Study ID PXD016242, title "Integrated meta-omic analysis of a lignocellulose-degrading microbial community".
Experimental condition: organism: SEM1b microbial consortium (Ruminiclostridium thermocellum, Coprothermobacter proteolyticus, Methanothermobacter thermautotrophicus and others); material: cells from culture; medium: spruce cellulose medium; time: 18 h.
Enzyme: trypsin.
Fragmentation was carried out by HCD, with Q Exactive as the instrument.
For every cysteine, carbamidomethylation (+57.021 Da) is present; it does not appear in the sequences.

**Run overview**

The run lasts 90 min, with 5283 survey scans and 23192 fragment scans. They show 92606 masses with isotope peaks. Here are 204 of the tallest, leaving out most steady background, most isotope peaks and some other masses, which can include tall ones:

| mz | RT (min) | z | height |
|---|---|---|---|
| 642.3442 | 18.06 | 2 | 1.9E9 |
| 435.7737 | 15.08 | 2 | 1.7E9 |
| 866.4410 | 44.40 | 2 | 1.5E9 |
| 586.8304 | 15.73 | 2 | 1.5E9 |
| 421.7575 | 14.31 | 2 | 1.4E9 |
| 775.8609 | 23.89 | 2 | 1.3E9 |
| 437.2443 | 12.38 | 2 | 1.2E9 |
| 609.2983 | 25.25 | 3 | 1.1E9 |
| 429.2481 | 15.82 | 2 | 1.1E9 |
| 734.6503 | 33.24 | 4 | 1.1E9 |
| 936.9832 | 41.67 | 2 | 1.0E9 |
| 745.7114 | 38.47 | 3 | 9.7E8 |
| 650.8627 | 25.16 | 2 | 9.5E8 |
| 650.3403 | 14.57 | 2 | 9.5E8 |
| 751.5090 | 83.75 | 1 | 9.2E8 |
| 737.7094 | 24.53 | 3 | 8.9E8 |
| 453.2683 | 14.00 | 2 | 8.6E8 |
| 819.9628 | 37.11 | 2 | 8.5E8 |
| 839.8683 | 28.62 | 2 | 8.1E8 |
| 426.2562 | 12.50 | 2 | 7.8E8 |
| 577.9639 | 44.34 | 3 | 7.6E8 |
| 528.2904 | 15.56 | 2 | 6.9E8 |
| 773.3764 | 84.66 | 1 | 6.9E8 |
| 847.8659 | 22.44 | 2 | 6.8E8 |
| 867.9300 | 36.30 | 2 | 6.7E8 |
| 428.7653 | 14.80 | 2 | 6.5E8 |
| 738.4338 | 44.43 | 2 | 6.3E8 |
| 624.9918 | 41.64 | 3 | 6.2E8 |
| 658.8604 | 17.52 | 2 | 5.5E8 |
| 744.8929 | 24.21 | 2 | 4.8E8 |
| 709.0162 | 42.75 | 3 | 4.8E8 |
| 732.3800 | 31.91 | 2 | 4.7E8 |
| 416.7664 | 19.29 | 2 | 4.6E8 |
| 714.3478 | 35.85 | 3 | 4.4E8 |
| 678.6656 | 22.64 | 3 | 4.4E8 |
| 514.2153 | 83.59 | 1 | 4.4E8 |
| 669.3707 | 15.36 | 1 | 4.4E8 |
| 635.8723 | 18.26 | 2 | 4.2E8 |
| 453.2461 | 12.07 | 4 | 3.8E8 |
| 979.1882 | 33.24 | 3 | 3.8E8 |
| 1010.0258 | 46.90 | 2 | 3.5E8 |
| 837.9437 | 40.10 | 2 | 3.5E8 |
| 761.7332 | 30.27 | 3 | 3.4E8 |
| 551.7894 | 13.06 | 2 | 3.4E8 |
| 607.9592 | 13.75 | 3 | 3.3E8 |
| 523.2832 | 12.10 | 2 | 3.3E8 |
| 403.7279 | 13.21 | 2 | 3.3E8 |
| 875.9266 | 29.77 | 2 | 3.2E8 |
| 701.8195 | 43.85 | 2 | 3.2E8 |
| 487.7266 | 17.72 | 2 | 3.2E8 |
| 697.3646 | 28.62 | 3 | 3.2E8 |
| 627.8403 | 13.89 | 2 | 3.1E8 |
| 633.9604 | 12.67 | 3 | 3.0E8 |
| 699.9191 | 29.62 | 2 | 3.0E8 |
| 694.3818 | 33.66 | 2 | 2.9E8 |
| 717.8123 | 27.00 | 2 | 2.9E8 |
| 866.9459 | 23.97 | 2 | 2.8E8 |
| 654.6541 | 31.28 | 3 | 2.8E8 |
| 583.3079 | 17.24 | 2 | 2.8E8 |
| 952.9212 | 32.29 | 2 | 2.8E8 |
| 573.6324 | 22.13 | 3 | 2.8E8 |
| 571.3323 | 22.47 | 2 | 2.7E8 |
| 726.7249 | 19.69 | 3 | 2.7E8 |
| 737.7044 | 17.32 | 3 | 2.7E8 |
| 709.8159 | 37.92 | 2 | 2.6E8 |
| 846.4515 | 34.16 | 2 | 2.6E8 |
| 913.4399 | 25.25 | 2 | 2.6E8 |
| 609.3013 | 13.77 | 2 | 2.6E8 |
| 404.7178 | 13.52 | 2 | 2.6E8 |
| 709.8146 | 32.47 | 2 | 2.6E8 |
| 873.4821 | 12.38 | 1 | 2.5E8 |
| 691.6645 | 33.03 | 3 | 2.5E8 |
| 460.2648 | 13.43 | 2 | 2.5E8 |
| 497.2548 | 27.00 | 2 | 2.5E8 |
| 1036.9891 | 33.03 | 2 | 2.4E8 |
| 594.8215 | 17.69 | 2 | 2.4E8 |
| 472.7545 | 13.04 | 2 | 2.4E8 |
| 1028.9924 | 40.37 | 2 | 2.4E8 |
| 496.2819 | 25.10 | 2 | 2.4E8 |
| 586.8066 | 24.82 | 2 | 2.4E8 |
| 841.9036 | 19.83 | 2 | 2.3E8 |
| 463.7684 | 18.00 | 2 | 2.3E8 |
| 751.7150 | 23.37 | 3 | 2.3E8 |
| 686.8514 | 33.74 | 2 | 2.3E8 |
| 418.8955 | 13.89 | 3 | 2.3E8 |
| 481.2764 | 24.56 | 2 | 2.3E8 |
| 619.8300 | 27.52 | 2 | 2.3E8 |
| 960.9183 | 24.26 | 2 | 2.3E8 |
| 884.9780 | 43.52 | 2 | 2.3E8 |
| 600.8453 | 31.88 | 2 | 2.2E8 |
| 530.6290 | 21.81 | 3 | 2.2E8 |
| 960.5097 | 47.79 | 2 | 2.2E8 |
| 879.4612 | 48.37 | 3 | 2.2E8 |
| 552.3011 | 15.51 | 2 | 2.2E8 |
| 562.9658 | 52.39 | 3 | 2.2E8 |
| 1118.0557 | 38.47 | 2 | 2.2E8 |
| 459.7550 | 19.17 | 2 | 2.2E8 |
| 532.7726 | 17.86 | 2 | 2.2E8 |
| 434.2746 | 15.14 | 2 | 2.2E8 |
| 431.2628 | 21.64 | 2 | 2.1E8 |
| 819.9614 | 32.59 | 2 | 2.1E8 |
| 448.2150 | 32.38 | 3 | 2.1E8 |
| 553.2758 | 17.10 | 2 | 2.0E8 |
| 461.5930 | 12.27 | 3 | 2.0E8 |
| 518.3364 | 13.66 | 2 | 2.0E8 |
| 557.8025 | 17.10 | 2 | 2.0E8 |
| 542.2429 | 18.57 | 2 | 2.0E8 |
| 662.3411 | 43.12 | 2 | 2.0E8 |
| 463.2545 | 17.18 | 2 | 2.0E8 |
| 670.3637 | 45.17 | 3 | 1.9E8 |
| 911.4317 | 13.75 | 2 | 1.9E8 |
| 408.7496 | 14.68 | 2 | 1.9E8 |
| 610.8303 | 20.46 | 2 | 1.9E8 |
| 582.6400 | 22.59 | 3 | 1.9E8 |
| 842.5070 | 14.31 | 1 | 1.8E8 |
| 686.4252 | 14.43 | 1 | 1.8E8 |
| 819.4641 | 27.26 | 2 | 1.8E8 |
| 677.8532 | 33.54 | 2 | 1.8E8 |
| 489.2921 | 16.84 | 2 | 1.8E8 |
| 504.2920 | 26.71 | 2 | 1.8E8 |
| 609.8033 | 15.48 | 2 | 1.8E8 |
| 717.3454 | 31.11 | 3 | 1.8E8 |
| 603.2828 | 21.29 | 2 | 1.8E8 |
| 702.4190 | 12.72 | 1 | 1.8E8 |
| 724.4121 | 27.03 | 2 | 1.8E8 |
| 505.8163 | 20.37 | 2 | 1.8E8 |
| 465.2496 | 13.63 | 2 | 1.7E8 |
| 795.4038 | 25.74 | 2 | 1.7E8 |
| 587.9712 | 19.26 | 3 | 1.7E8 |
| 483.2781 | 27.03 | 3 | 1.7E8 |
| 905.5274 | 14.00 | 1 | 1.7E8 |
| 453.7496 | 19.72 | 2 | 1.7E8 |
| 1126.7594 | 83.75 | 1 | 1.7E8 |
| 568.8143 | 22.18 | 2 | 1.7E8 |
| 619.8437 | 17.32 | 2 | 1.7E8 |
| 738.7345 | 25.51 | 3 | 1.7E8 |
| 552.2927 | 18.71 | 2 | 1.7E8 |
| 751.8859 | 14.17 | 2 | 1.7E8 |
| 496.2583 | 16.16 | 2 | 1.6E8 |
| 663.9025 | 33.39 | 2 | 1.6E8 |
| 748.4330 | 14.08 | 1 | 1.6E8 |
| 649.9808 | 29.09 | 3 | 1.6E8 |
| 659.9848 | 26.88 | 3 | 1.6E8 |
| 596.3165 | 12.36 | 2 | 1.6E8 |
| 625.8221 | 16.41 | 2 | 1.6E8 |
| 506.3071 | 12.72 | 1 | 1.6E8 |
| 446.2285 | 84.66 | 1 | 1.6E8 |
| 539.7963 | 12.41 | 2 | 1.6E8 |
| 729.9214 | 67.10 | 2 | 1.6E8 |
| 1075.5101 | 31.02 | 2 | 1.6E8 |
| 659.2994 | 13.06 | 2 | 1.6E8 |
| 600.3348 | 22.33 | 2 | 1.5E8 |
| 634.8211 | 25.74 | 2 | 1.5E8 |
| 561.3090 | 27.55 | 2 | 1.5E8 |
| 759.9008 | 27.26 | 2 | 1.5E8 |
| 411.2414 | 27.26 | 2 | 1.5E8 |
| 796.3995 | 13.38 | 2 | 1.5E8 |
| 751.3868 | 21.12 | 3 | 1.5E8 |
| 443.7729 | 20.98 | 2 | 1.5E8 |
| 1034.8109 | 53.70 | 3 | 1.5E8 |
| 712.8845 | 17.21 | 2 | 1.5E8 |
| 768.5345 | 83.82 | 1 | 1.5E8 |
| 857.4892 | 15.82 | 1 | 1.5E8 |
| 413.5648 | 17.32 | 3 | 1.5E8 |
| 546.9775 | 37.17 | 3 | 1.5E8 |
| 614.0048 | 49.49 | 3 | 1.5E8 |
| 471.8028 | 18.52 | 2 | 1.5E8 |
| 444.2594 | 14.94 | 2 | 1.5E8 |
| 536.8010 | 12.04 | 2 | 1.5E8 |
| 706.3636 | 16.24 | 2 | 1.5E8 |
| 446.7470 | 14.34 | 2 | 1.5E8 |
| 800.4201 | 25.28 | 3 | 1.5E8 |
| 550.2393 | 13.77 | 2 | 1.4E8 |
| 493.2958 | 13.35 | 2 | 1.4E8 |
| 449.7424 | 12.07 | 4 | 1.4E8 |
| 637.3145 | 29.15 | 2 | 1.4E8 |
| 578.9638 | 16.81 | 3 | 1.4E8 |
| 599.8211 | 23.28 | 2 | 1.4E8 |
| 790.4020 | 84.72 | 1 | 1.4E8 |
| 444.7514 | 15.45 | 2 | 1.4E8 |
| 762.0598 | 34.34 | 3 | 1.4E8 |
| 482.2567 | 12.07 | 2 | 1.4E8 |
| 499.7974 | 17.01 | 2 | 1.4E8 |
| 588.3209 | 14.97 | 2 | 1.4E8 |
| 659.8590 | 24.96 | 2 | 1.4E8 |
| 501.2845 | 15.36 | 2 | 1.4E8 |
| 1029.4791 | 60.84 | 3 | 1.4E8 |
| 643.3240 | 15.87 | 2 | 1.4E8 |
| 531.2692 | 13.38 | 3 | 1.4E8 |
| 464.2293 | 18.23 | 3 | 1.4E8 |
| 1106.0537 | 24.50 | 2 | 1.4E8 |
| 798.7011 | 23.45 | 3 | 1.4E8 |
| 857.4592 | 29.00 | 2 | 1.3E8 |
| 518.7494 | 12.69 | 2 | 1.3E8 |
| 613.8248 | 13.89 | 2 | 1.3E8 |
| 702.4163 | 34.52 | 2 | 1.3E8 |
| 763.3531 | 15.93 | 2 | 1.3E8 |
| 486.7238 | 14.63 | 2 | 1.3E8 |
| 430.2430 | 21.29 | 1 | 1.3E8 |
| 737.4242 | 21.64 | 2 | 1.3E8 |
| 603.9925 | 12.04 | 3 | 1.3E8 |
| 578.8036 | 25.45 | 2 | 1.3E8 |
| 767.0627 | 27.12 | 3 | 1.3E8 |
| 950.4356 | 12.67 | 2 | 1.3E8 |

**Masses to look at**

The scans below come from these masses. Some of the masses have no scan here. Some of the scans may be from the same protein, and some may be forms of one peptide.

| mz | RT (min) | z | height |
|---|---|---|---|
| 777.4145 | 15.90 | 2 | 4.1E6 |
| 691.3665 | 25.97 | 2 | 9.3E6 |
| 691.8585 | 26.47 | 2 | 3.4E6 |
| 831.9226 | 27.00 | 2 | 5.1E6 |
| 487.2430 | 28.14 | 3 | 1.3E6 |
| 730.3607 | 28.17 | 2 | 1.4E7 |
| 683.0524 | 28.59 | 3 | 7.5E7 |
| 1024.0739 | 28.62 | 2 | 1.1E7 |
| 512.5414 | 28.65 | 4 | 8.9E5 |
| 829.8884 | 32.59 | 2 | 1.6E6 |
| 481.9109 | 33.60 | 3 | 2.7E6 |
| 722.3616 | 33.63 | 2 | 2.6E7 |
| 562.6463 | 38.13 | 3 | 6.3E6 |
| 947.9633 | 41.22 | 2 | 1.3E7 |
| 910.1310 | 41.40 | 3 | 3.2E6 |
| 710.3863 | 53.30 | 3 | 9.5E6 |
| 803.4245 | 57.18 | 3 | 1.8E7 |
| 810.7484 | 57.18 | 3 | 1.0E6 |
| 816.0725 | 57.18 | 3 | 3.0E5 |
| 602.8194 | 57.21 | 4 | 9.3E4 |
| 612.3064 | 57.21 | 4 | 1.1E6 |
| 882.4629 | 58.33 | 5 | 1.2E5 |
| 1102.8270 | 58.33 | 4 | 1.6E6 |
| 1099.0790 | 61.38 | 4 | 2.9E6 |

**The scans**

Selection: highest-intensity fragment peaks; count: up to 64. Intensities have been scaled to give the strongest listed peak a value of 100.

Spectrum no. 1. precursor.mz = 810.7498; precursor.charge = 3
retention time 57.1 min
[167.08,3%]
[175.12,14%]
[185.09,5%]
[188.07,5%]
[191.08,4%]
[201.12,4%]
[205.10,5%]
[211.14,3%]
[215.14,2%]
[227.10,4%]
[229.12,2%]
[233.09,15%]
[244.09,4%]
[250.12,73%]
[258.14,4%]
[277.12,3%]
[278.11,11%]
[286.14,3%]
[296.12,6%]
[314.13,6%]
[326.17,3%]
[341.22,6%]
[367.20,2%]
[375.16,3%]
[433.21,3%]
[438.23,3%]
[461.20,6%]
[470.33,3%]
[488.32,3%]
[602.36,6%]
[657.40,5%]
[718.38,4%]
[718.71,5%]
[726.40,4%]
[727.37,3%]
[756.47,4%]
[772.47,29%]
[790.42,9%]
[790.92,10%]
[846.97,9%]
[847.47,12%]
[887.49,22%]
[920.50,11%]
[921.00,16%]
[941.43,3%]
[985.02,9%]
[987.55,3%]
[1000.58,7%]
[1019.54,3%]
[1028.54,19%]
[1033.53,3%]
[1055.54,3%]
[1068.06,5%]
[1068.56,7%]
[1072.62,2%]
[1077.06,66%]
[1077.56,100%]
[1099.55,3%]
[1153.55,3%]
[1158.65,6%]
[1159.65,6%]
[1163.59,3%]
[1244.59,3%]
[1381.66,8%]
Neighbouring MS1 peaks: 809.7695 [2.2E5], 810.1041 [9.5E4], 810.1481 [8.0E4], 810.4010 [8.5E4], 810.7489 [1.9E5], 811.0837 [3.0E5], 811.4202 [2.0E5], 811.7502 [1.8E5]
Marked peaks: none
Best hit: unknown

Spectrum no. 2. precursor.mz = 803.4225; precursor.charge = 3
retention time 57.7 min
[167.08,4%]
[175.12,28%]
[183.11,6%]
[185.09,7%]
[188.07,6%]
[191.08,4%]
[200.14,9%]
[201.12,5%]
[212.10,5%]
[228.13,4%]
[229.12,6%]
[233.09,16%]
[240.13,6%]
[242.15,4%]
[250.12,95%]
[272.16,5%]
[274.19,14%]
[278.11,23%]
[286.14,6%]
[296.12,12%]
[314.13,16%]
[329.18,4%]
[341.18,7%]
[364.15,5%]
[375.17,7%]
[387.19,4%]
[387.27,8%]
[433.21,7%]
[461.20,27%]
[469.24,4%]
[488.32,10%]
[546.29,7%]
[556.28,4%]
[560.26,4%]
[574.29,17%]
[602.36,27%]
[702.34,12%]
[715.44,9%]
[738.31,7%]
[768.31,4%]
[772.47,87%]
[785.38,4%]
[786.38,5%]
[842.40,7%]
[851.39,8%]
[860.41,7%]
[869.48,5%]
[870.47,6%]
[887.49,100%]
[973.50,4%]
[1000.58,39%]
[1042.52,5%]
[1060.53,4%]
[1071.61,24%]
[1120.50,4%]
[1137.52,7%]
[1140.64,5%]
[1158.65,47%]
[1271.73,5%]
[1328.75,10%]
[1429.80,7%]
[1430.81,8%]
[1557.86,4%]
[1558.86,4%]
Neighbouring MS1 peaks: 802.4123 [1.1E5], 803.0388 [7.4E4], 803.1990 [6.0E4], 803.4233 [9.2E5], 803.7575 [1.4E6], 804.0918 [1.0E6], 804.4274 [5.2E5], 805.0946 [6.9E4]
Marked peaks: 175.12 = y1 +R, 274.19 = y2 +V, 387.27 = y3 +L, 488.32 = y4 +T, 602.36 = y5 +N, 715.44 = y6 +L, 772.47 = y7 +G, 887.49 = y8 +D, 1000.58 = y9 +I, 1071.61 = y10 +A, 1158.65 = y11 +S, 1271.73 = y12 +I, 1328.75 = y13 +G, 1429.80 = y14 +T, 1557.86 = y15 +Q, 278.11 = b2 +NY, 375.17 = b3 +P, 738.31 = b6 +SEF, 851.39 = b7 +I, 1137.52 = b10 +QTG, 869.48 = y8-H2O, 870.47 = y8-NH3, 1140.64 = y11-H2O, 1120.50 = b10-NH3, 250.12 = a2, 167.08 = int. PS-H2O, 183.11 = int. IS-H2O, 185.09 = int. PS, 200.14 = int. LN-CO, 201.12 = int. IS, 228.13 = int. LN, 229.12 = int. ID, 242.15 = int. IQ, 272.16 = int. TGI, 286.14 = int. IDG, 296.12 = int. PSE-H2O, 314.13 = int. PSE, 329.18 = int. LNT, 364.15 = int. SEF, 387.19 = int. SAID, 461.20 = int. PSEF, 574.29 = int. PSEFI, 702.34 = int. PSEFIQ, 1430.81 = y14 13C, 1558.86 = y15 13C
Best hit: NYPSEFIQTGISAIDGLNTLVR (almost certain)

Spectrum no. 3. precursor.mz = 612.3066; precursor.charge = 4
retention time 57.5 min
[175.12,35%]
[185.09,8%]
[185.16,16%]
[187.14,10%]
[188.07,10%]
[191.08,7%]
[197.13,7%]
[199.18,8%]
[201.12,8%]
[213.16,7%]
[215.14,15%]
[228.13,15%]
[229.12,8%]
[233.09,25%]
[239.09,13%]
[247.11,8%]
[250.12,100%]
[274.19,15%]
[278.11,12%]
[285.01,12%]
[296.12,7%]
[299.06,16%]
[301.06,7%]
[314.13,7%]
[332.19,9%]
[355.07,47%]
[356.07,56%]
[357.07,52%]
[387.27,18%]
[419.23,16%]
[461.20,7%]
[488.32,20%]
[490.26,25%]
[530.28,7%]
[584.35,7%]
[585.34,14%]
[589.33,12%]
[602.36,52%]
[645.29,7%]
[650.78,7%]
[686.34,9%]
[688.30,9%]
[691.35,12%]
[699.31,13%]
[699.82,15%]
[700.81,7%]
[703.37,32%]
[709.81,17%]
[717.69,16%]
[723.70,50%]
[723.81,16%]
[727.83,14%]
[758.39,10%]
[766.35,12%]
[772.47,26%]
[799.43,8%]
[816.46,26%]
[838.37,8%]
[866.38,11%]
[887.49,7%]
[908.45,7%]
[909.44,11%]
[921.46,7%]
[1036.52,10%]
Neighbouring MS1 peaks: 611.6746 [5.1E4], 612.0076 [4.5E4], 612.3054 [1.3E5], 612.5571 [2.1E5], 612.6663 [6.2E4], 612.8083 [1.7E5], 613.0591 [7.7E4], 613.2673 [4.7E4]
Marked peaks: 175.12 = y1 +R, 274.19 = y2 +V, 387.27 = y3 +L, 488.32 = y4 +T, 602.36 = y5 +N, 772.47 = y7 +GL, 887.49 = y8 +D, 1036.52 = y19++, 278.11 = b2 +NY, 584.35 = y5-H2O, 585.34 = y5-NH3, 250.12 = a2
Best hit: NYPSEFIQTGISAIDGLNTLVR plus a potassium ion in place of a proton (+37.956 Da), site not determined (about even)

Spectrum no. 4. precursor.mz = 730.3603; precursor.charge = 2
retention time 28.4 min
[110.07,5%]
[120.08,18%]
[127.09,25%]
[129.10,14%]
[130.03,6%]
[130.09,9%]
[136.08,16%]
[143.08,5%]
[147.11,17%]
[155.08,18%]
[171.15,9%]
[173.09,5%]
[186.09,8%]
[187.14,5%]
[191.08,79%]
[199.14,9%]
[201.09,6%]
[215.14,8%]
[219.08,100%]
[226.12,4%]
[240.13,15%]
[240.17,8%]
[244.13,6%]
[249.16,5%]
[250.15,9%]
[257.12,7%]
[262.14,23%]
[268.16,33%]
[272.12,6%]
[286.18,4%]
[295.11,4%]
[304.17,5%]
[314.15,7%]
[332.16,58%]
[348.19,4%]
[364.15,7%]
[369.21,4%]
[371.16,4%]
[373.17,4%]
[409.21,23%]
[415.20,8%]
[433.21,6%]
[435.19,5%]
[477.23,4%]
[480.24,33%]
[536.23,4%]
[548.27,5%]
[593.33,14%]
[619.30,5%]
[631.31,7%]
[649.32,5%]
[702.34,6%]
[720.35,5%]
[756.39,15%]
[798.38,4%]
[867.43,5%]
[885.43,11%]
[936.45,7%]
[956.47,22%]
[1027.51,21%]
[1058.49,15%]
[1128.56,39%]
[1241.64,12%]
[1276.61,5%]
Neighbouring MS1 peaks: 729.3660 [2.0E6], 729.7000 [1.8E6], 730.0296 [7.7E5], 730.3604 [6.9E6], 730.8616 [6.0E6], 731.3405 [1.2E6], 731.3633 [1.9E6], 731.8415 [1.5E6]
Marked peaks: 147.11 = y1 +K, 262.14 = y2 +D, 409.21 = y3 +F, 480.24 = y4 +A, 593.33 = y5 +L, 756.39 = y6 +Y, 885.43 = y7 +E, 956.47 = y8 +A, 1027.51 = y9 +A, 1128.56 = y10 +T, 1241.64 = y11 +L, 219.08 = b2 +M(+15.99)A, 332.16 = b3 +L, 433.21 = b4 +T, 129.10 = y1-H2O, 130.09 = y1-NH3, 244.13 = y2-H2O, 867.43 = y7-H2O, 155.08 = b2-CH4SO, 268.16 = b3-CH4SO, 314.15 = b3-H2O, 369.21 = b4-CH4SO, 415.20 = b4-H2O, 191.08 = a2, 304.17 = a3, 143.08 = int. AA, 173.09 = int. TA, 187.14 = int. LT-CO, 201.09 = int. AE, 215.14 = int. LT, 272.12 = int. AAE, 286.18 = int. ALT, 348.19 = int. YLA, 364.15 = int. AEY, 373.17 = int. TAAE, 435.19 = int. AAEY, 477.23 = int. AEYL, 120.08 = Imm-F, 136.08 = Imm-Y
Best hit: M(+15.99)ALTAAEYLAFDK (almost certain)

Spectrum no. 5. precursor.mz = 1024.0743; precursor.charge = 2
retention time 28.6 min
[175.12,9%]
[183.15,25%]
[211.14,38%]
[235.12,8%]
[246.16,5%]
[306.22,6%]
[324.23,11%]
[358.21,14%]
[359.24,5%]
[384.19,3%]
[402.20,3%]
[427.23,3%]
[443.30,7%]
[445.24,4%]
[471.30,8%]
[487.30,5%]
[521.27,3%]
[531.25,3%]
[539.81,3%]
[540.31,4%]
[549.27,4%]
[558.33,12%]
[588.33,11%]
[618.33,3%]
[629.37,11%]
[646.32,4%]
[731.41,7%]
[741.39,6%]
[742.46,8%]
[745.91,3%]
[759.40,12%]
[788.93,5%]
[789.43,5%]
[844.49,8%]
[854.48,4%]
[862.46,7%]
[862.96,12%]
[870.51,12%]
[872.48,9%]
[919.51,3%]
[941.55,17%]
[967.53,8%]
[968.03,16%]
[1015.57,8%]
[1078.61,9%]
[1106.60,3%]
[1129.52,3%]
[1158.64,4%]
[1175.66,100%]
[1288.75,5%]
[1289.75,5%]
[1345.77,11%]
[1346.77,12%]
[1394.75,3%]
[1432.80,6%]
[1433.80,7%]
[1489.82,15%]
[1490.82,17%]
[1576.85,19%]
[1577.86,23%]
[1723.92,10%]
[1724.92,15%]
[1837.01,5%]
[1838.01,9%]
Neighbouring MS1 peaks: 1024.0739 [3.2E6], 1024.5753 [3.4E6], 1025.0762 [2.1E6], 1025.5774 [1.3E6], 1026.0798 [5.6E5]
Marked peaks: 175.12 = y1 +R, 246.16 = y2 +A, 359.24 = y3 +I, 487.30 = y4 +Q, 629.37 = y6 +AA, 742.46 = y7 +L, 870.51 = y8 +Q, 941.55 = y9 +A, 1078.61 = y10 +H, 539.81 = y10++, 1175.66 = y11 +P, 588.33 = y11++, 1288.75 = y12 +L, 1345.77 = y13 +G, 1432.80 = y14 +S, 1576.85 = y16 +SG, 788.93 = y16++, 1723.92 = y17 +F, 862.46 = y17++, 1837.01 = y18 +I, 967.53 = y19++ +P, 211.14 = b2 +LP, 324.23 = b3 +I, 471.30 = b4 +F, 558.33 = b5 +S, 759.40 = b8 +GSG, 872.48 = b9 +L, 1106.60 = b11 +PH, 1489.82 = b15, 1158.64 = y11-NH3, 306.22 = b3-H2O, 540.31 = b5-H2O, 741.39 = b8-H2O, 854.48 = b9-H2O, 183.15 = a2, 443.30 = a4, 731.41 = a8, 844.49 = a9, 1015.57 = p-NH3++, 235.12 = int. PH, 358.21 = int. PIF, 445.24 = int. PIFS, 618.33 = int. PHAQLA, 789.43 = y16++ 13C, 862.96 = y17++ 13C, 968.03 = y19++ 13C, 1289.75 = y12 13C, 1346.77 = y13 13C, 1433.80 = y14 13C, 1490.82 = b15 13C, 1577.86 = y16 13C, 1724.92 = y17 13C, 1838.01 = y18 13C
Best hit: LPIFSGSGLPHAQLAAQIAR (almost certain)

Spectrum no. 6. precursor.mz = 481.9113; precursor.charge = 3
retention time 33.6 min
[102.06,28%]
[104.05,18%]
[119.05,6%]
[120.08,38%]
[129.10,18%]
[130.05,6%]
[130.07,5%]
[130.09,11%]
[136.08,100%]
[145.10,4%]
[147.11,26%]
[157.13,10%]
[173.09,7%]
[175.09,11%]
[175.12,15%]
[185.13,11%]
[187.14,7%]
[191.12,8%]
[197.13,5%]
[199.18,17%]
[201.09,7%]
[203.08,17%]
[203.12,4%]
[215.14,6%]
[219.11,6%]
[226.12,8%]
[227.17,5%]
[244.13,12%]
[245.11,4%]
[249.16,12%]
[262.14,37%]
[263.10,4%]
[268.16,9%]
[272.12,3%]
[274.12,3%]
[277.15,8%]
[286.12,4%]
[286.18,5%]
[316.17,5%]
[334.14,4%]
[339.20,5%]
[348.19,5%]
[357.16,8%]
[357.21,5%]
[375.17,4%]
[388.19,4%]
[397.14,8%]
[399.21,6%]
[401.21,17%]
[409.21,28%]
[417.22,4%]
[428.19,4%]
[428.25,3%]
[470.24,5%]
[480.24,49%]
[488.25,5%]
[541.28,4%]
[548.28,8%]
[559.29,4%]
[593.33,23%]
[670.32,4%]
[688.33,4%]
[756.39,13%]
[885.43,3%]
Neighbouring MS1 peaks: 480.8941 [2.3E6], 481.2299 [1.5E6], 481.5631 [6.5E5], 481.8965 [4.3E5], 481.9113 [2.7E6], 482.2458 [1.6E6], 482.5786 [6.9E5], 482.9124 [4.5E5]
Compared with scan 4, the neutral mass is about 15.99 Da lighter. Shared peaks include scan 4's y1, y2, y3, y4, y5, y6 and y7. Shifted by that mass: that scan's b2 to 203.08, b3 to 316.17, b4 to 417.22.
Marked peaks: 147.11 = y1 +K, 262.14 = y2 +D, 409.21 = y3 +F, 480.24 = y4 +A, 593.33 = y5 +L, 756.39 = y6 +Y, 885.43 = y7 +E, 203.08 = b2 +MA, 316.17 = b3 +L, 417.22 = b4 +T, 488.25 = b5 +A, 559.29 = b6 +A, 688.33 = b7 +E, 129.10 = y1-H2O, 130.09 = y1-NH3, 244.13 = y2-H2O, 245.11 = y2-NH3, 399.21 = b4-H2O, 470.24 = b5-H2O, 541.28 = b6-H2O, 670.32 = b7-H2O, 175.09 = a2, 145.10 = int. TA-CO, 157.13 = int. AL-CO, 173.09 = int. TA, 185.13 = int. AL, 187.14 = int. LT-CO, 191.12 = int. AF-CO, 197.13 = int. LT-H2O, 201.09 = int. AE, 215.14 = int. LT, 219.11 = int. AF, 249.16 = int. YL-CO, 263.10 = int. FD, 268.16 = int. ALT-H2O, 272.12 = int. AAE, 277.15 = int. YL, 286.18 = int. ALT, 334.14 = int. AFD, 348.19 = int. YLA, 357.21 = int. ALTA, 102.06 = Imm-E, 104.05 = Imm-M, 120.08 = Imm-F, 136.08 = Imm-Y
Best hit: MALTAAEYLAFDK (almost certain)

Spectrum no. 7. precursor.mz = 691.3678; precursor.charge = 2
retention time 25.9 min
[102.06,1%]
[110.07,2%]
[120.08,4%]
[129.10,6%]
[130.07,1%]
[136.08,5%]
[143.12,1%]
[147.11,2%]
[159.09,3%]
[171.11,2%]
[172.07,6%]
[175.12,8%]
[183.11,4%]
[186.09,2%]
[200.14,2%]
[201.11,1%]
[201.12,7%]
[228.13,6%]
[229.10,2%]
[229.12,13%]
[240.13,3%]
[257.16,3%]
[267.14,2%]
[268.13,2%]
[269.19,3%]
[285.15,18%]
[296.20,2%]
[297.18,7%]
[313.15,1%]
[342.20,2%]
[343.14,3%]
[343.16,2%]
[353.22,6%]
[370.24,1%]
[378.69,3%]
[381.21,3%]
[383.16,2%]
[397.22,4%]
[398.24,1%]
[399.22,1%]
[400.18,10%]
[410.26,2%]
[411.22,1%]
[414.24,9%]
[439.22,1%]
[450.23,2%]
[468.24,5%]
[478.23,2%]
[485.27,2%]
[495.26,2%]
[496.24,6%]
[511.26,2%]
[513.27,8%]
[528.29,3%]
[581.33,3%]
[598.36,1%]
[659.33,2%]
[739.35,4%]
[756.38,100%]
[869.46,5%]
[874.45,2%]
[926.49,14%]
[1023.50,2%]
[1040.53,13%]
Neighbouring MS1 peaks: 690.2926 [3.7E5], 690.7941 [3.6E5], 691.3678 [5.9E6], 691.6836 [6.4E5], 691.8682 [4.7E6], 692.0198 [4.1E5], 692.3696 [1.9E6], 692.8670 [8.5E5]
Marked peaks: 175.12 = y1 +R, 414.24 = y4 +PAA, 528.29 = y5 +N, 659.33 = y6 +M, 756.38 = y7 +P, 378.69 = y7++, 869.46 = y8 +L, 926.49 = y9 +G, 1040.53 = y10 +N, 229.12 = b2 +LD, 342.20 = b3 +I, 513.27 = b5 +NG, 397.22 = y4-NH3, 511.26 = y5-NH3, 739.35 = y7-NH3, 1023.50 = y10-NH3, 439.22 = b4-NH3, 495.26 = b5-H2O, 496.24 = b5-NH3, 201.12 = a2, 485.27 = a5, 143.12 = int. GL-CO, 171.11 = int. GL, 172.07 = int. NG, 200.14 = int. IN-CO, 201.11 = int. PM-CO, 228.13 = int. IN, 229.10 = int. PM, 240.13 = int. PAA, 285.15 = int. ING, 343.14 = int. PMN, 343.16 = int. DIN, 398.24 = int. INGL, 400.18 = int. DING
Best hit: LDINGLPMNPAAR (almost certain)

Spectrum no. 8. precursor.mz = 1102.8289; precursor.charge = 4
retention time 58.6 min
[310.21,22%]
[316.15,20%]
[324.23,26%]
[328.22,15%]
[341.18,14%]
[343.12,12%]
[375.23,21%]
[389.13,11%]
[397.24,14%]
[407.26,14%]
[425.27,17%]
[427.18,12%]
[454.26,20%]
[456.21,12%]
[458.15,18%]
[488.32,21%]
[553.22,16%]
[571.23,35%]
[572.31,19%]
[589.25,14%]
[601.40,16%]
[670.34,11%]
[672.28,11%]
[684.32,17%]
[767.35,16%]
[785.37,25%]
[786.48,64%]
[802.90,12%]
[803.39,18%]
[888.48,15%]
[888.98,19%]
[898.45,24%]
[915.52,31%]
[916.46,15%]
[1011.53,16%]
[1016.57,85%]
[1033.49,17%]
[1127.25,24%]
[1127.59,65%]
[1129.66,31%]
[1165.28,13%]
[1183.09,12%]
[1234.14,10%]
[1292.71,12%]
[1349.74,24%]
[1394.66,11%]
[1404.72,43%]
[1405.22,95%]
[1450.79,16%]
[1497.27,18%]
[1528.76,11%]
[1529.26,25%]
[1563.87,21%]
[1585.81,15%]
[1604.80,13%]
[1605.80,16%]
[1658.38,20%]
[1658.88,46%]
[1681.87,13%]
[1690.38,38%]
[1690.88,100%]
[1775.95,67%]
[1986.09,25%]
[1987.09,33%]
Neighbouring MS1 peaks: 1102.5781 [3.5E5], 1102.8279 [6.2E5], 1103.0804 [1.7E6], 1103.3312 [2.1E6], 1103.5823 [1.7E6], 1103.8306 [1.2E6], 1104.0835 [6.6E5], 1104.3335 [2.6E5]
Marked peaks: 375.23 = y3 +LSR, 488.32 = y4 +I, 601.40 = y5 +I, 786.48 = y7 +GQ, 915.52 = y8 +E, 1016.57 = y9 +T, 1129.66 = y10 +I, 1292.71 = y11 +Y, 1349.74 = y12 +G, 1450.79 = y13 +T, 1563.87 = y14 +L, 1775.95 = y16 +PD, 888.48 = y16++, 1986.09 = y18 +PI, 1404.72 = y25++, 1528.76 = y27++ +TM(+15.99), 1690.38 = y30++ +PIL, 1127.25 = y30+++, 316.15 = b3 +IDS, 589.25 = b6 +EGS, 916.46 = b9 +ITL, 1658.38 = y30-CH4SO++, 1681.87 = y30-NH3++, 427.18 = b4-H2O, 571.23 = b6-H2O, 684.32 = b7-H2O, 785.37 = b8-H2O, 898.45 = b9-H2O, 1011.53 = b10-H2O, 310.21 = int. ITL-H2O, 324.23 = int. LIP, 328.22 = int. ITL, 389.13 = int. DSEG, 425.27 = int. TLIP, 572.31 = int. PILTM(+15.99), 888.98 = y16++ 13C, 1127.59 = y30+++ 13C, 1405.22 = y25++ 13C, 1529.26 = y27++ 13C, 1658.88 = y30-CH4SO++ 13C, 1690.88 = y30++ 13C, 1987.09 = y18 13C
Best hit: IDSEGSITLIPILTM(+15.99)PEDDKTHPIPDLTGYITEGQIILSR (almost certain)

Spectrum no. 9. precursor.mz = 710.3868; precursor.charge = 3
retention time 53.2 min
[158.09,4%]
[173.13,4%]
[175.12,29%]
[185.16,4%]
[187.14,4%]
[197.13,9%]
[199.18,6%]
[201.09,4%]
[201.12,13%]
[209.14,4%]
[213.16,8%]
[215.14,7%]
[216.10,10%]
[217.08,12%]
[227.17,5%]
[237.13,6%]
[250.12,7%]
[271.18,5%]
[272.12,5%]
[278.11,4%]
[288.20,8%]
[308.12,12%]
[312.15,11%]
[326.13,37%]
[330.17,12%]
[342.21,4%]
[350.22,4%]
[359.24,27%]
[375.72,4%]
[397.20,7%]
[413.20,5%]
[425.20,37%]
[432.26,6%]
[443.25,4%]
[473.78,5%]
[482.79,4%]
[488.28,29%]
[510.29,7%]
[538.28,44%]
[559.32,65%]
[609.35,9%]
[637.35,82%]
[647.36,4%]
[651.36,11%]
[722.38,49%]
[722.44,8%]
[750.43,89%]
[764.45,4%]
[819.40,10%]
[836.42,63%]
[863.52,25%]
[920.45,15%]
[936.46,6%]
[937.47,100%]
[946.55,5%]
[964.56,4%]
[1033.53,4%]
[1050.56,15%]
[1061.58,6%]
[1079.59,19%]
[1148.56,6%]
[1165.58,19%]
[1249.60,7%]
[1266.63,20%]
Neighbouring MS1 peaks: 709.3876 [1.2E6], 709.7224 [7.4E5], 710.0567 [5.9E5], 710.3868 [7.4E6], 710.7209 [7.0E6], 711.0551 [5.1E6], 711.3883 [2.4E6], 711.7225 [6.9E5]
Marked peaks: 175.12 = y1 +R, 288.20 = y2 +L, 359.24 = y3 +A, 488.28 = y4 +E, 559.32 = y5 +A, 722.38 = y6 +Y, 836.42 = y7 +N, 937.47 = y8 +T, 1050.56 = y9 +I, 1165.58 = y10 +D, 1266.63 = y11 +T, 326.13 = b3 +GMH, 425.20 = b4 +V, 538.28 = b5 +L, 637.35 = b6 +V, 750.43 = b7 +I, 375.72 = b7++, 863.52 = b8 +I, 432.26 = b8++, 964.56 = b9 +T, 482.79 = b9++, 1079.59 = b10 +D, 647.36 = b12++ +IT, 158.09 = y1-NH3, 271.18 = y2-NH3, 342.21 = y3-NH3, 819.40 = y7-NH3, 920.45 = y8-NH3, 1033.53 = y9-NH3, 1148.56 = y10-NH3, 1249.60 = y11-NH3, 308.12 = b3-H2O, 946.55 = b9-H2O, 473.78 = b9-H2O++, 1061.58 = b10-H2O, 397.20 = a4, 510.29 = a5, 609.35 = a6, 722.44 = a7, 185.16 = int. VL-CO, 187.14 = int. IT-CO, 197.13 = int. IT-H2O, 199.18 = int. II-CO, 201.09 = int. AE, 209.14 = int. HV-CO, 213.16 = int. VL, 215.14 = int. IT, 216.10 = int. TN, 217.08 = int. TD, 227.17 = int. II, 237.13 = int. HV, 250.12 = int. NY-CO, 272.12 = int. AEA, 278.11 = int. NY, 312.15 = int. ITD-H2O, 330.17 = int. ITD, 350.22 = int. HVL, 443.25 = int. IITD
Best hit: GMHVLVIITDITNYAEALR (almost certain)

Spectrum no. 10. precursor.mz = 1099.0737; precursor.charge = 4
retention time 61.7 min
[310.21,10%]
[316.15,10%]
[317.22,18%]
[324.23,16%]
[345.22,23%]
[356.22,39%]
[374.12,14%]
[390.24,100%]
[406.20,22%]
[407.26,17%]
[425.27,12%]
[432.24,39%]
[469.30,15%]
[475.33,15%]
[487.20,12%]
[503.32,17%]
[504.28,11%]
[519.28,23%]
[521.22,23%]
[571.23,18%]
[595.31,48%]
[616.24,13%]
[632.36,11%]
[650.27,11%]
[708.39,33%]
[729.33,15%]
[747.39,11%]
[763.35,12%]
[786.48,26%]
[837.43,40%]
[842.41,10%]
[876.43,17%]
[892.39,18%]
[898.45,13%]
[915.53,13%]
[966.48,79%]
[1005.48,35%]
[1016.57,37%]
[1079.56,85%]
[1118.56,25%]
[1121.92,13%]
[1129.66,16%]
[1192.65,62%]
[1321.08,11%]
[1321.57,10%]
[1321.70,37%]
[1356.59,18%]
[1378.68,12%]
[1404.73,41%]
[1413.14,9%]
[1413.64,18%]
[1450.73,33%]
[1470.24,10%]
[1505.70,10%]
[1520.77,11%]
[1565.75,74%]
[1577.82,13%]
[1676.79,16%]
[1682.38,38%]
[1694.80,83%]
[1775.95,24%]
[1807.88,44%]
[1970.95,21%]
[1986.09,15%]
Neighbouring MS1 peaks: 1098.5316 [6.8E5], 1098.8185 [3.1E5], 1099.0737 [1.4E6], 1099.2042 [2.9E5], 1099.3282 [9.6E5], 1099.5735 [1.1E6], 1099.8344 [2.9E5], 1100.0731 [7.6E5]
Marked peaks: 786.48 = y7, 915.53 = y8 +E, 1016.57 = y9 +T, 1129.66 = y10 +I, 1775.95 = y16, 1986.09 = y18 +PI, 708.39 = y19+++ +H, 1404.73 = y25++, 1470.24 = y26++ +M, 1520.77 = y27++ +T, 1682.38 = y30++ +PIL, 1121.92 = y30+++, 316.15 = b3 +IDS, 571.23 = b6-H2O, 898.45 = b9-H2O
Best hit: IDSEGSITLIPILTMPEDDKTHPIPDLTGYITEGQIILSR via the M+1 peak (highly likely)

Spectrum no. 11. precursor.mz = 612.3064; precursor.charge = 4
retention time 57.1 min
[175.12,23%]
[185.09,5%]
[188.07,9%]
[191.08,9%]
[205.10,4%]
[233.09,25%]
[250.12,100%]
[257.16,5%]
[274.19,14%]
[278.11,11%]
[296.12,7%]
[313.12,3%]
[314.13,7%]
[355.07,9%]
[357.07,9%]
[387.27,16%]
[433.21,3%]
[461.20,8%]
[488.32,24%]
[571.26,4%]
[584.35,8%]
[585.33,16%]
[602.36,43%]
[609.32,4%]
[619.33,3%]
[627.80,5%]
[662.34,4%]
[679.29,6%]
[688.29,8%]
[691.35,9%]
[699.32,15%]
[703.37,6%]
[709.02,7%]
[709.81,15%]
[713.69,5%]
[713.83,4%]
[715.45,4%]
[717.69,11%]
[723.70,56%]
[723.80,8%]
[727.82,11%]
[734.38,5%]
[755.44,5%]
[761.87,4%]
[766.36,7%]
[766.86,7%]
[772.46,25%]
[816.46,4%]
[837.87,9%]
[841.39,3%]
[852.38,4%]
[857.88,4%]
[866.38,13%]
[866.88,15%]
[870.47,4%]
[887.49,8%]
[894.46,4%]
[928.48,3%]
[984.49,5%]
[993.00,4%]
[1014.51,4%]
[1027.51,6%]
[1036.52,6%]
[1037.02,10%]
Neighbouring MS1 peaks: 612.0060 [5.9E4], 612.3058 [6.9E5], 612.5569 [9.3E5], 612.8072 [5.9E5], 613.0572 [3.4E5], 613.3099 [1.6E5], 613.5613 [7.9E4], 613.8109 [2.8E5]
Compared with scan 2, the neutral mass is about 37.95 Da heavier. Recurring here: scan 2's b2, y1, y2, y3, y4, y5, y6 and y7.
Marked peaks: 175.12 = y1 +R, 274.19 = y2 +V, 387.27 = y3 +L, 488.32 = y4 +T, 602.36 = y5 +N, 715.45 = y6 +L, 772.46 = y7 +G, 734.38 = y14++, 928.48 = y17++ +FIQ, 993.00 = y18++ +E, 1036.52 = y19++ +S, 278.11 = b2 +NY, 257.16 = y2-NH3, 584.35 = y5-H2O, 585.33 = y5-NH3, 755.44 = y7-NH3, 984.49 = y18-NH3++, 1027.51 = y19-H2O++, 250.12 = a2, 185.09 = int. PS, 296.12 = int. PSE-H2O, 314.13 = int. PSE, 461.20 = int. PSEF, 1037.02 = y19++ 13C
Best hit: NYPSEFIQTGISAIDGLNTLVR with a potassium ion in place of a proton (+37.956 Da) (unlocalised) (highly likely)

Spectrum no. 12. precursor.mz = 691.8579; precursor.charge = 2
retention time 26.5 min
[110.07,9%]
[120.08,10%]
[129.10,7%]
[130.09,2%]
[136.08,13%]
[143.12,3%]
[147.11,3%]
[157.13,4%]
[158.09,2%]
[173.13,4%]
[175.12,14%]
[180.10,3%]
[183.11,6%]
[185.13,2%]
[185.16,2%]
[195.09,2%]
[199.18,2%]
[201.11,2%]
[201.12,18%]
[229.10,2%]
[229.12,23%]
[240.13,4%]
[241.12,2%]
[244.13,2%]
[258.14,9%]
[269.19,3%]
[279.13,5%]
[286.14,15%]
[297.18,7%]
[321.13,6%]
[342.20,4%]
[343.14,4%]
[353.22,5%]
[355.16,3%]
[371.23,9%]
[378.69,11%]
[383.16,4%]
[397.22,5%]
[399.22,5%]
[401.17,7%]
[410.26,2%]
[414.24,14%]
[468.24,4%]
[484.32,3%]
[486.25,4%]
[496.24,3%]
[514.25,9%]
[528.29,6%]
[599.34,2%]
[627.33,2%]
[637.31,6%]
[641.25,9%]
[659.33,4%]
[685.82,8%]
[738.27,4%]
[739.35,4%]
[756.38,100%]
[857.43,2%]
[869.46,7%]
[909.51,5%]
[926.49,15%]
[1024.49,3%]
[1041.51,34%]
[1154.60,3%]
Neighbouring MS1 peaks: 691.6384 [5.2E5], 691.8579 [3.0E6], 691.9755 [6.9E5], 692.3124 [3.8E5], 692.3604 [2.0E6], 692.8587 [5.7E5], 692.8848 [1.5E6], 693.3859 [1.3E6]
Against scan 7, the neutral mass is about 0.98 Da heavier. Shared peaks include that scan's y1, y4, y5, y6, y7, y7++, y8 and y9. Shifted by that mass: that scan's b5 to 514.25, y10 to 1041.51.
Marked peaks: 175.12 = y1 +R, 414.24 = y4 +PAA, 528.29 = y5 +N, 659.33 = y6 +M, 756.38 = y7 +P, 378.69 = y7++, 869.46 = y8 +L, 926.49 = y9 +G, 1041.51 = y10 +N(+0.98), 1154.60 = y11 +I, 229.12 = b2 +LD, 342.20 = b3 +I, 514.25 = b5 +N(+0.98)G, 627.33 = b6 +L, 158.09 = y1-NH3, 397.22 = y4-NH3, 739.35 = y7-NH3, 1024.49 = y10-NH3, 496.24 = b5-H2O, 201.12 = a2, 486.25 = a5, 599.34 = a6, 201.11 = int. PM-CO, 229.10 = int. PM, 240.13 = int. PAA, 286.14 = int. IN(+0.98)G, 343.14 = int. PMN, 399.22 = int. IN(+0.98)GL, 401.17 = int. DIN(+0.98)G
Best hit: LDIN(+0.98)GLPMNPAAR (almost certain)

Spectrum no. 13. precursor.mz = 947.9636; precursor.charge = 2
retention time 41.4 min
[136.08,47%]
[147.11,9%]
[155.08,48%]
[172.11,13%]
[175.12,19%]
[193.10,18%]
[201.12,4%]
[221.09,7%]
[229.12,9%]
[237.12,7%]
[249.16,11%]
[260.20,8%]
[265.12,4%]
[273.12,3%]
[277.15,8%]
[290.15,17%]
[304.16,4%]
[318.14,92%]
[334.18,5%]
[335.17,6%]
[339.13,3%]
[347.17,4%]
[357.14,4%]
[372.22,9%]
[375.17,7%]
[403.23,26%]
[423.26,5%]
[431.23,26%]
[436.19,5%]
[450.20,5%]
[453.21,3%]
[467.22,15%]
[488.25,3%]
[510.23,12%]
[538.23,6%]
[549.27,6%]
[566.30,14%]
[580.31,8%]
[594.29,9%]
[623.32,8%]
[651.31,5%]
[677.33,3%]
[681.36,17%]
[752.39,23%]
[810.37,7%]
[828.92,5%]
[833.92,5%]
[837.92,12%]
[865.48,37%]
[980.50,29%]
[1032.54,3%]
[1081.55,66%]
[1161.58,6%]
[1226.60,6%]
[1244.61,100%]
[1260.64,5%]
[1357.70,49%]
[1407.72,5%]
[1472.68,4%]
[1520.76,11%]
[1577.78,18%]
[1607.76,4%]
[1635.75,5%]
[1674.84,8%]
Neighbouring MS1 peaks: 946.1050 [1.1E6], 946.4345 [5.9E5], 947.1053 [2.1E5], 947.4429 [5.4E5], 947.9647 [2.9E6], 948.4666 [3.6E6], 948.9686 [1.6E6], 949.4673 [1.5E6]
Marked peaks: 175.12 = y1 +R, 304.16 = y2 +E, 467.22 = y3 +Y, 580.31 = y4 +I, 681.36 = y5 +T, 752.39 = y6 +A, 865.48 = y7 +L, 980.50 = y8 +D, 1081.55 = y9 +T, 1244.61 = y10 +Y, 1357.70 = y11 +L, 1520.76 = y12 +Y, 1577.78 = y13 +G, 1674.84 = y14 +P, 837.92 = y14++, 221.09 = b2 +GY, 318.14 = b3 +P, 375.17 = b4 +G, 538.23 = b5 +Y, 651.31 = b6 +L, 450.20 = y3-NH3, 1226.60 = y10-H2O, 828.92 = y14-H2O++, 193.10 = a2, 290.15 = a3, 347.17 = a4, 510.23 = a5, 623.32 = a6, 155.08 = int. PG, 201.12 = int. DL-CO, 229.12 = int. DL, 237.12 = int. YT-CO, 249.16 = int. YL-CO, 265.12 = int. YT, 277.15 = int. YL, 334.18 = int. GYL, 431.23 = int. PGYL, 594.29 = int. PGYLY, 136.08 = Imm-Y
Best hit: GYPGYLYTDLATIYER (about even); else GYPGYLYTDLATLYER (about even)

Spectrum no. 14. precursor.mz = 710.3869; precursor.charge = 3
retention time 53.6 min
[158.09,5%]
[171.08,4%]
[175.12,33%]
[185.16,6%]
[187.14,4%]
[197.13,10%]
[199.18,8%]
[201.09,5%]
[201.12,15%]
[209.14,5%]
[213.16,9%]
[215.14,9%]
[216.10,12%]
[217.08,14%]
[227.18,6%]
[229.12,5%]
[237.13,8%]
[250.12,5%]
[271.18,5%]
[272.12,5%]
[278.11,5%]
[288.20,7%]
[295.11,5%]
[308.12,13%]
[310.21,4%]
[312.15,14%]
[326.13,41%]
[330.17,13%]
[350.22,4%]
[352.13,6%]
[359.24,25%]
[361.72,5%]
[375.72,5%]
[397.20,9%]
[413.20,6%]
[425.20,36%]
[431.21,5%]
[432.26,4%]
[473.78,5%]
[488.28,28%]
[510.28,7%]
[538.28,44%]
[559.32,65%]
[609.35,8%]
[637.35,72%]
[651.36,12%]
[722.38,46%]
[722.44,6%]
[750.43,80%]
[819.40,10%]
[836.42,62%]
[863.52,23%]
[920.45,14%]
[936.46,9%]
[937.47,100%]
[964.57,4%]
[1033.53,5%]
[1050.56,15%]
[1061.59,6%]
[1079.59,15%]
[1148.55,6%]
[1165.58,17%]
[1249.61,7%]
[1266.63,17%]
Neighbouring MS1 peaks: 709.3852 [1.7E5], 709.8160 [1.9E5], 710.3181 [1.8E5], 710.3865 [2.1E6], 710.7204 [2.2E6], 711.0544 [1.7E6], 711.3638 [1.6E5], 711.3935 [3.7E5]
Same precursor as scan 9 and at about the same time. Recurring here: scan 9's y4, y5, y6, y7, y8, y9, y10 and y11.
Marked peaks: 175.12 = y1 +R, 288.20 = y2 +L, 359.24 = y3 +A, 488.28 = y4 +E, 559.32 = y5 +A, 722.38 = y6 +Y, 836.42 = y7 +N, 937.47 = y8 +T, 1050.56 = y9 +I, 1165.58 = y10 +D, 1266.63 = y11 +T, 326.13 = b3 +GMH, 425.20 = b4 +V, 538.28 = b5 +L, 637.35 = b6 +V, 750.43 = b7 +I, 375.72 = b7++, 863.52 = b8 +I, 432.26 = b8++, 964.57 = b9 +T, 1079.59 = b10 +D, 158.09 = y1-NH3, 271.18 = y2-NH3, 819.40 = y7-NH3, 920.45 = y8-NH3, 1033.53 = y9-NH3, 1148.55 = y10-NH3, 1249.61 = y11-NH3, 308.12 = b3-H2O, 473.78 = b9-H2O++, 1061.59 = b10-H2O, 397.20 = a4, 510.28 = a5, 609.35 = a6, 722.44 = a7, 185.16 = int. VL-CO, 187.14 = int. IT-CO, 197.13 = int. IT-H2O, 199.18 = int. II-CO, 201.09 = int. AE, 201.12 = int. DI-CO, 209.14 = int. HV-CO, 213.16 = int. VL, 215.14 = int. IT, 216.10 = int. TN, 217.08 = int. TD, 227.18 = int. II, 229.12 = int. DI, 237.13 = int. HV, 250.12 = int. NY-CO, 272.12 = int. AEA, 278.11 = int. NY, 312.15 = int. ITD-H2O, 330.17 = int. ITD, 350.22 = int. HVL, 431.21 = int. TDIT
Best hit: GMHVLVIITDITNYAEALR (almost certain)

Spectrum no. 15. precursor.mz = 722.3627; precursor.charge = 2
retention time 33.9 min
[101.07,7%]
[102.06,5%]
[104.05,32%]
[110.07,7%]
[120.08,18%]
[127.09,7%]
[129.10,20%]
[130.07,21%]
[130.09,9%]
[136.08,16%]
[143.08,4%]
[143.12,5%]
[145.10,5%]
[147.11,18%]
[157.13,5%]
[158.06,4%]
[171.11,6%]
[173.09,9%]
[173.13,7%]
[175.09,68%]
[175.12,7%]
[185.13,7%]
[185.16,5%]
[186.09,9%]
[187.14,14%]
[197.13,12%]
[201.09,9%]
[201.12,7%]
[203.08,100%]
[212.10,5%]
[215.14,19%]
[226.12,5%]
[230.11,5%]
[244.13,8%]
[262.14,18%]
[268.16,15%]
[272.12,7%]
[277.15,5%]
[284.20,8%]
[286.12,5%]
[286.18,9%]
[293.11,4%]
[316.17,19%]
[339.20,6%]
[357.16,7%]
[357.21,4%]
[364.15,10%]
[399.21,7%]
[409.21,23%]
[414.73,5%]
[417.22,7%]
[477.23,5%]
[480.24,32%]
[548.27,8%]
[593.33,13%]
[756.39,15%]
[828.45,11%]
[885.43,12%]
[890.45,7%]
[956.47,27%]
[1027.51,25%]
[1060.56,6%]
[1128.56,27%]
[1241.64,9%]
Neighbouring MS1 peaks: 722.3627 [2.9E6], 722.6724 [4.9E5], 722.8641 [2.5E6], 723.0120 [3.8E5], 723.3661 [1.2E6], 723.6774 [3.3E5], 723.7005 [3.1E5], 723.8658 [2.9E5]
The same neutral mass as scan 6, in a different charge state and at about the same time. The peaks in common include scan 6's b4, y1, y2, y3, y4, y5, y6 and y7.
Marked peaks: 147.11 = y1 +K, 262.14 = y2 +D, 409.21 = y3 +F, 480.24 = y4 +A, 593.33 = y5 +L, 756.39 = y6 +Y, 885.43 = y7 +E, 956.47 = y8 +A, 1027.51 = y9 +A, 1128.56 = y10 +T, 1241.64 = y11 +L, 203.08 = b2 +MA, 316.17 = b3 +L, 417.22 = b4 +T, 129.10 = y1-H2O, 130.09 = y1-NH3, 244.13 = y2-H2O, 399.21 = b4-H2O, 175.09 = a2, 143.08 = int. AA, 145.10 = int. TA-CO, 157.13 = int. AL-CO, 173.09 = int. TA, 185.13 = int. AL, 187.14 = int. LT-CO, 197.13 = int. LT-H2O, 201.09 = int. AE, 215.14 = int. LT, 268.16 = int. ALT-H2O, 272.12 = int. AAE, 277.15 = int. YL, 286.18 = int. ALT, 293.11 = int. EY, 357.21 = int. ALTA, 364.15 = int. AEY, 477.23 = int. AEYL, 102.06 = Imm-E, 104.05 = Imm-M, 120.08 = Imm-F, 136.08 = Imm-Y
Best hit: MALTAAEYLAFDK (almost certain)

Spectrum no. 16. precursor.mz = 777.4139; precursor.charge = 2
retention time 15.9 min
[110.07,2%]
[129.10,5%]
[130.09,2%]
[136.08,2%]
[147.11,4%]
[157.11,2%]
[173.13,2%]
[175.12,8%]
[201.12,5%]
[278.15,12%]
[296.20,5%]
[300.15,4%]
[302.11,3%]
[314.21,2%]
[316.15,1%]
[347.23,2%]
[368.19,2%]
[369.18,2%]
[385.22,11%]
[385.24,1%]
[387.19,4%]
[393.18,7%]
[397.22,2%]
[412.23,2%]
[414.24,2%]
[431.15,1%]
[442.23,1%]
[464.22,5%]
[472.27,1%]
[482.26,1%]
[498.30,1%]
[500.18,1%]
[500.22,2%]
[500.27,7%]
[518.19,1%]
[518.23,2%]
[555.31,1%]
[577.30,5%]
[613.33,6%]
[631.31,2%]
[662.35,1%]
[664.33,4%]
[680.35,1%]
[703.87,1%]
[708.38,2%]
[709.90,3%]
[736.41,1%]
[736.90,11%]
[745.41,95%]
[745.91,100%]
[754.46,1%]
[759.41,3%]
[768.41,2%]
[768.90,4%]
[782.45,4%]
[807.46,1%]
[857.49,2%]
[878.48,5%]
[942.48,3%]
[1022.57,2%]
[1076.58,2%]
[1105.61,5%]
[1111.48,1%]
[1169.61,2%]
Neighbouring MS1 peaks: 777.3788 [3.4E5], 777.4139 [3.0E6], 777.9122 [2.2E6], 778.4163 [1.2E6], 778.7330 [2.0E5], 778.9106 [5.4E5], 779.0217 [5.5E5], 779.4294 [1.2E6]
Marked peaks: 175.12 = y1 +R, 414.24 = y4 +PAA, 942.48 = y9, 1169.61 = y11 +IN, 385.22 = b3 +RLD, 498.30 = b4 +I, 782.45 = b7 +NGL, 157.11 = y1-H2O, 397.22 = y4-NH3, 708.38 = y7-CH4SO, 878.48 = y9-CH4SO, 1105.61 = y11-CH4SO, 368.19 = b3-NH3, 1076.58 = b10-CH4SO, 754.46 = a7, 745.41 = p-CH4SO++, 768.41 = p-H2O++, 768.90 = p-NH3++, 745.91 = p-CH4SO++ 13C
Best hit: RLDINGLPM(+15.99)NPAAR (highly likely)

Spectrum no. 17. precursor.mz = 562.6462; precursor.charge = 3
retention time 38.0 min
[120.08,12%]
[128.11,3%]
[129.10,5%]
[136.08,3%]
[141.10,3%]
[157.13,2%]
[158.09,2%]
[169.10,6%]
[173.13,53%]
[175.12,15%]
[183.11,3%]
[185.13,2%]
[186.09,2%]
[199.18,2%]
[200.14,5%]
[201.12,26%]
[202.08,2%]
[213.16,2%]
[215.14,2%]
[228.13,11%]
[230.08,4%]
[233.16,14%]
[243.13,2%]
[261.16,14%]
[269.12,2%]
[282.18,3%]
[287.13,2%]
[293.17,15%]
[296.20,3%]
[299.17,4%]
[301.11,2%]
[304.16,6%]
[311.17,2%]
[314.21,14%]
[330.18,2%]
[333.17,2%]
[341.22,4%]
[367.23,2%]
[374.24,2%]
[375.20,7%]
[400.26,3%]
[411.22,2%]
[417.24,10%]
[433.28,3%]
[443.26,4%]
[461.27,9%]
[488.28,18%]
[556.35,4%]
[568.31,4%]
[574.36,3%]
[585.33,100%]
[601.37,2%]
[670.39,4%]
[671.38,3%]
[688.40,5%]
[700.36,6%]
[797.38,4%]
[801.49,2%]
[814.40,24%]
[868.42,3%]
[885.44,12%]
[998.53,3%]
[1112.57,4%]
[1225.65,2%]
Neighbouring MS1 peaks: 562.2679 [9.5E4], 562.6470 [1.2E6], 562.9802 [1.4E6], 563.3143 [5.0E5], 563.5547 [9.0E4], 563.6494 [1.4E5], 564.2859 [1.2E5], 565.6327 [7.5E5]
Marked peaks: 175.12 = y1 +R, 304.16 = y2 +E, 417.24 = y3 +I, 488.28 = y4 +A, 585.33 = y5 +P, 293.17 = y5++, 700.36 = y6 +D, 814.40 = y7 +N, 885.44 = y8 +A, 998.53 = y9 +L, 1112.57 = y10 +N, 1225.65 = y11 +I, 201.12 = b2 +TV, 314.21 = b3 +L, 461.27 = b4 +F, 574.36 = b5 +I, 688.40 = b6 +N, 801.49 = b7 +L, 158.09 = y1-NH3, 287.13 = y2-NH3, 568.31 = y5-NH3, 797.38 = y7-NH3, 868.42 = y8-NH3, 183.11 = b2-H2O, 296.20 = b3-H2O, 443.26 = b4-H2O, 556.35 = b5-H2O, 670.39 = b6-H2O, 671.38 = b6-NH3, 173.13 = a2, 433.28 = a4, 141.10 = int. PA-CO, 157.13 = int. LA-CO, 169.10 = int. PA, 185.13 = int. LA, 186.09 = int. AN, 200.14 = int. IN-CO, 202.08 = int. ND-CO, 213.16 = int. VL, 215.14 = int. IE-CO, 228.13 = int. IN, 230.08 = int. ND, 233.16 = int. LF-CO, 243.13 = int. IE, 261.16 = int. LF, 282.18 = int. PAI, 299.17 = int. NLA, 301.11 = int. AND, 341.22 = int. INL, 374.24 = int. LFI, 375.20 = int. FIN, 411.22 = int. PAIE, 120.08 = Imm-F
Best hit: TVLFINLANDPAIER (almost certain)

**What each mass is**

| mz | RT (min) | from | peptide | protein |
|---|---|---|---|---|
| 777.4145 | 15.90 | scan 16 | RLDINGLPM(+15.99)NPAAR | atpB |
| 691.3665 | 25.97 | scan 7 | LDINGLPMNPAAR | atpB |
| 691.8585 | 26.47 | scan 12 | LDIN(+0.98)GLPMNPAAR | atpB |
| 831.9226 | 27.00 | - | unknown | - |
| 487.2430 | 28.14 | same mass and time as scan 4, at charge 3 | M(+15.99)ALTAAEYLAFDK | atpB |
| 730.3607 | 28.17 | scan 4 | M(+15.99)ALTAAEYLAFDK | atpB |
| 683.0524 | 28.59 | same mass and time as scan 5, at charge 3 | LPIFSGSGLPHAQLAAQIAR | atpB |
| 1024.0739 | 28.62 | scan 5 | LPIFSGSGLPHAQLAAQIAR | atpB |
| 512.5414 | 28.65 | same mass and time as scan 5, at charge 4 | LPIFSGSGLPHAQLAAQIAR | atpB |
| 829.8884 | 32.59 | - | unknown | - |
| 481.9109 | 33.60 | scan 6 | MALTAAEYLAFDK | atpB |
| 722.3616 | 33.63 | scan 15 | MALTAAEYLAFDK | atpB |
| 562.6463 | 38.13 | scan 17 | TVLFINLANDPAIER | atpB |
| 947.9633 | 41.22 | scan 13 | GYPGYLYTDLATIYER (I or L uncertain) | atpB |
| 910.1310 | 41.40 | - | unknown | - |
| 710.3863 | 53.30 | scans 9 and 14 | GMHVLVIITDITNYAEALR | atpB |
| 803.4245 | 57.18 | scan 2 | NYPSEFIQTGISAIDGLNTLVR | atpB |
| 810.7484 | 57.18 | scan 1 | unknown | - |
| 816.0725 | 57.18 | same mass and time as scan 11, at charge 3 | NYPSEFIQTGISAIDGLNTLVR and a potassium ion in place of a proton (+37.956 Da), position not fixed by the fragments | atpB |
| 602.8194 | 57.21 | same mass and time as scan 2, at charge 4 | NYPSEFIQTGISAIDGLNTLVR | atpB |
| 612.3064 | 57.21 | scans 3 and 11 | NYPSEFIQTGISAIDGLNTLVR and a potassium ion in place of a proton (+37.956 Da), position not fixed by the fragments | atpB |
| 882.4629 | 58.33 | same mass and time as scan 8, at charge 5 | IDSEGSITLIPILTM(+15.99)PEDDKTHPIPDLTGYITEGQIILSR | atpB |
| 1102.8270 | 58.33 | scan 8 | IDSEGSITLIPILTM(+15.99)PEDDKTHPIPDLTGYITEGQIILSR | atpB |
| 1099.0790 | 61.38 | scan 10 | IDSEGSITLIPILTMPEDDKTHPIPDLTGYITEGQIILSR via the M+1 peak | atpB |

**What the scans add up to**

- Scans 2, 4, 5, 6, 7, 8, 9, 10, 11, 12, 13, 14, 15, 16 and 17: 9 peptides of V-type ATP synthase beta chain (atpB, A3DHP1, Acetivibrio thermocellus). These scans cover residues 108-143, 147-166, 207-221, 227-258, 272-287 and 292-331 of its 460 residues. Scan 3 may belong here too.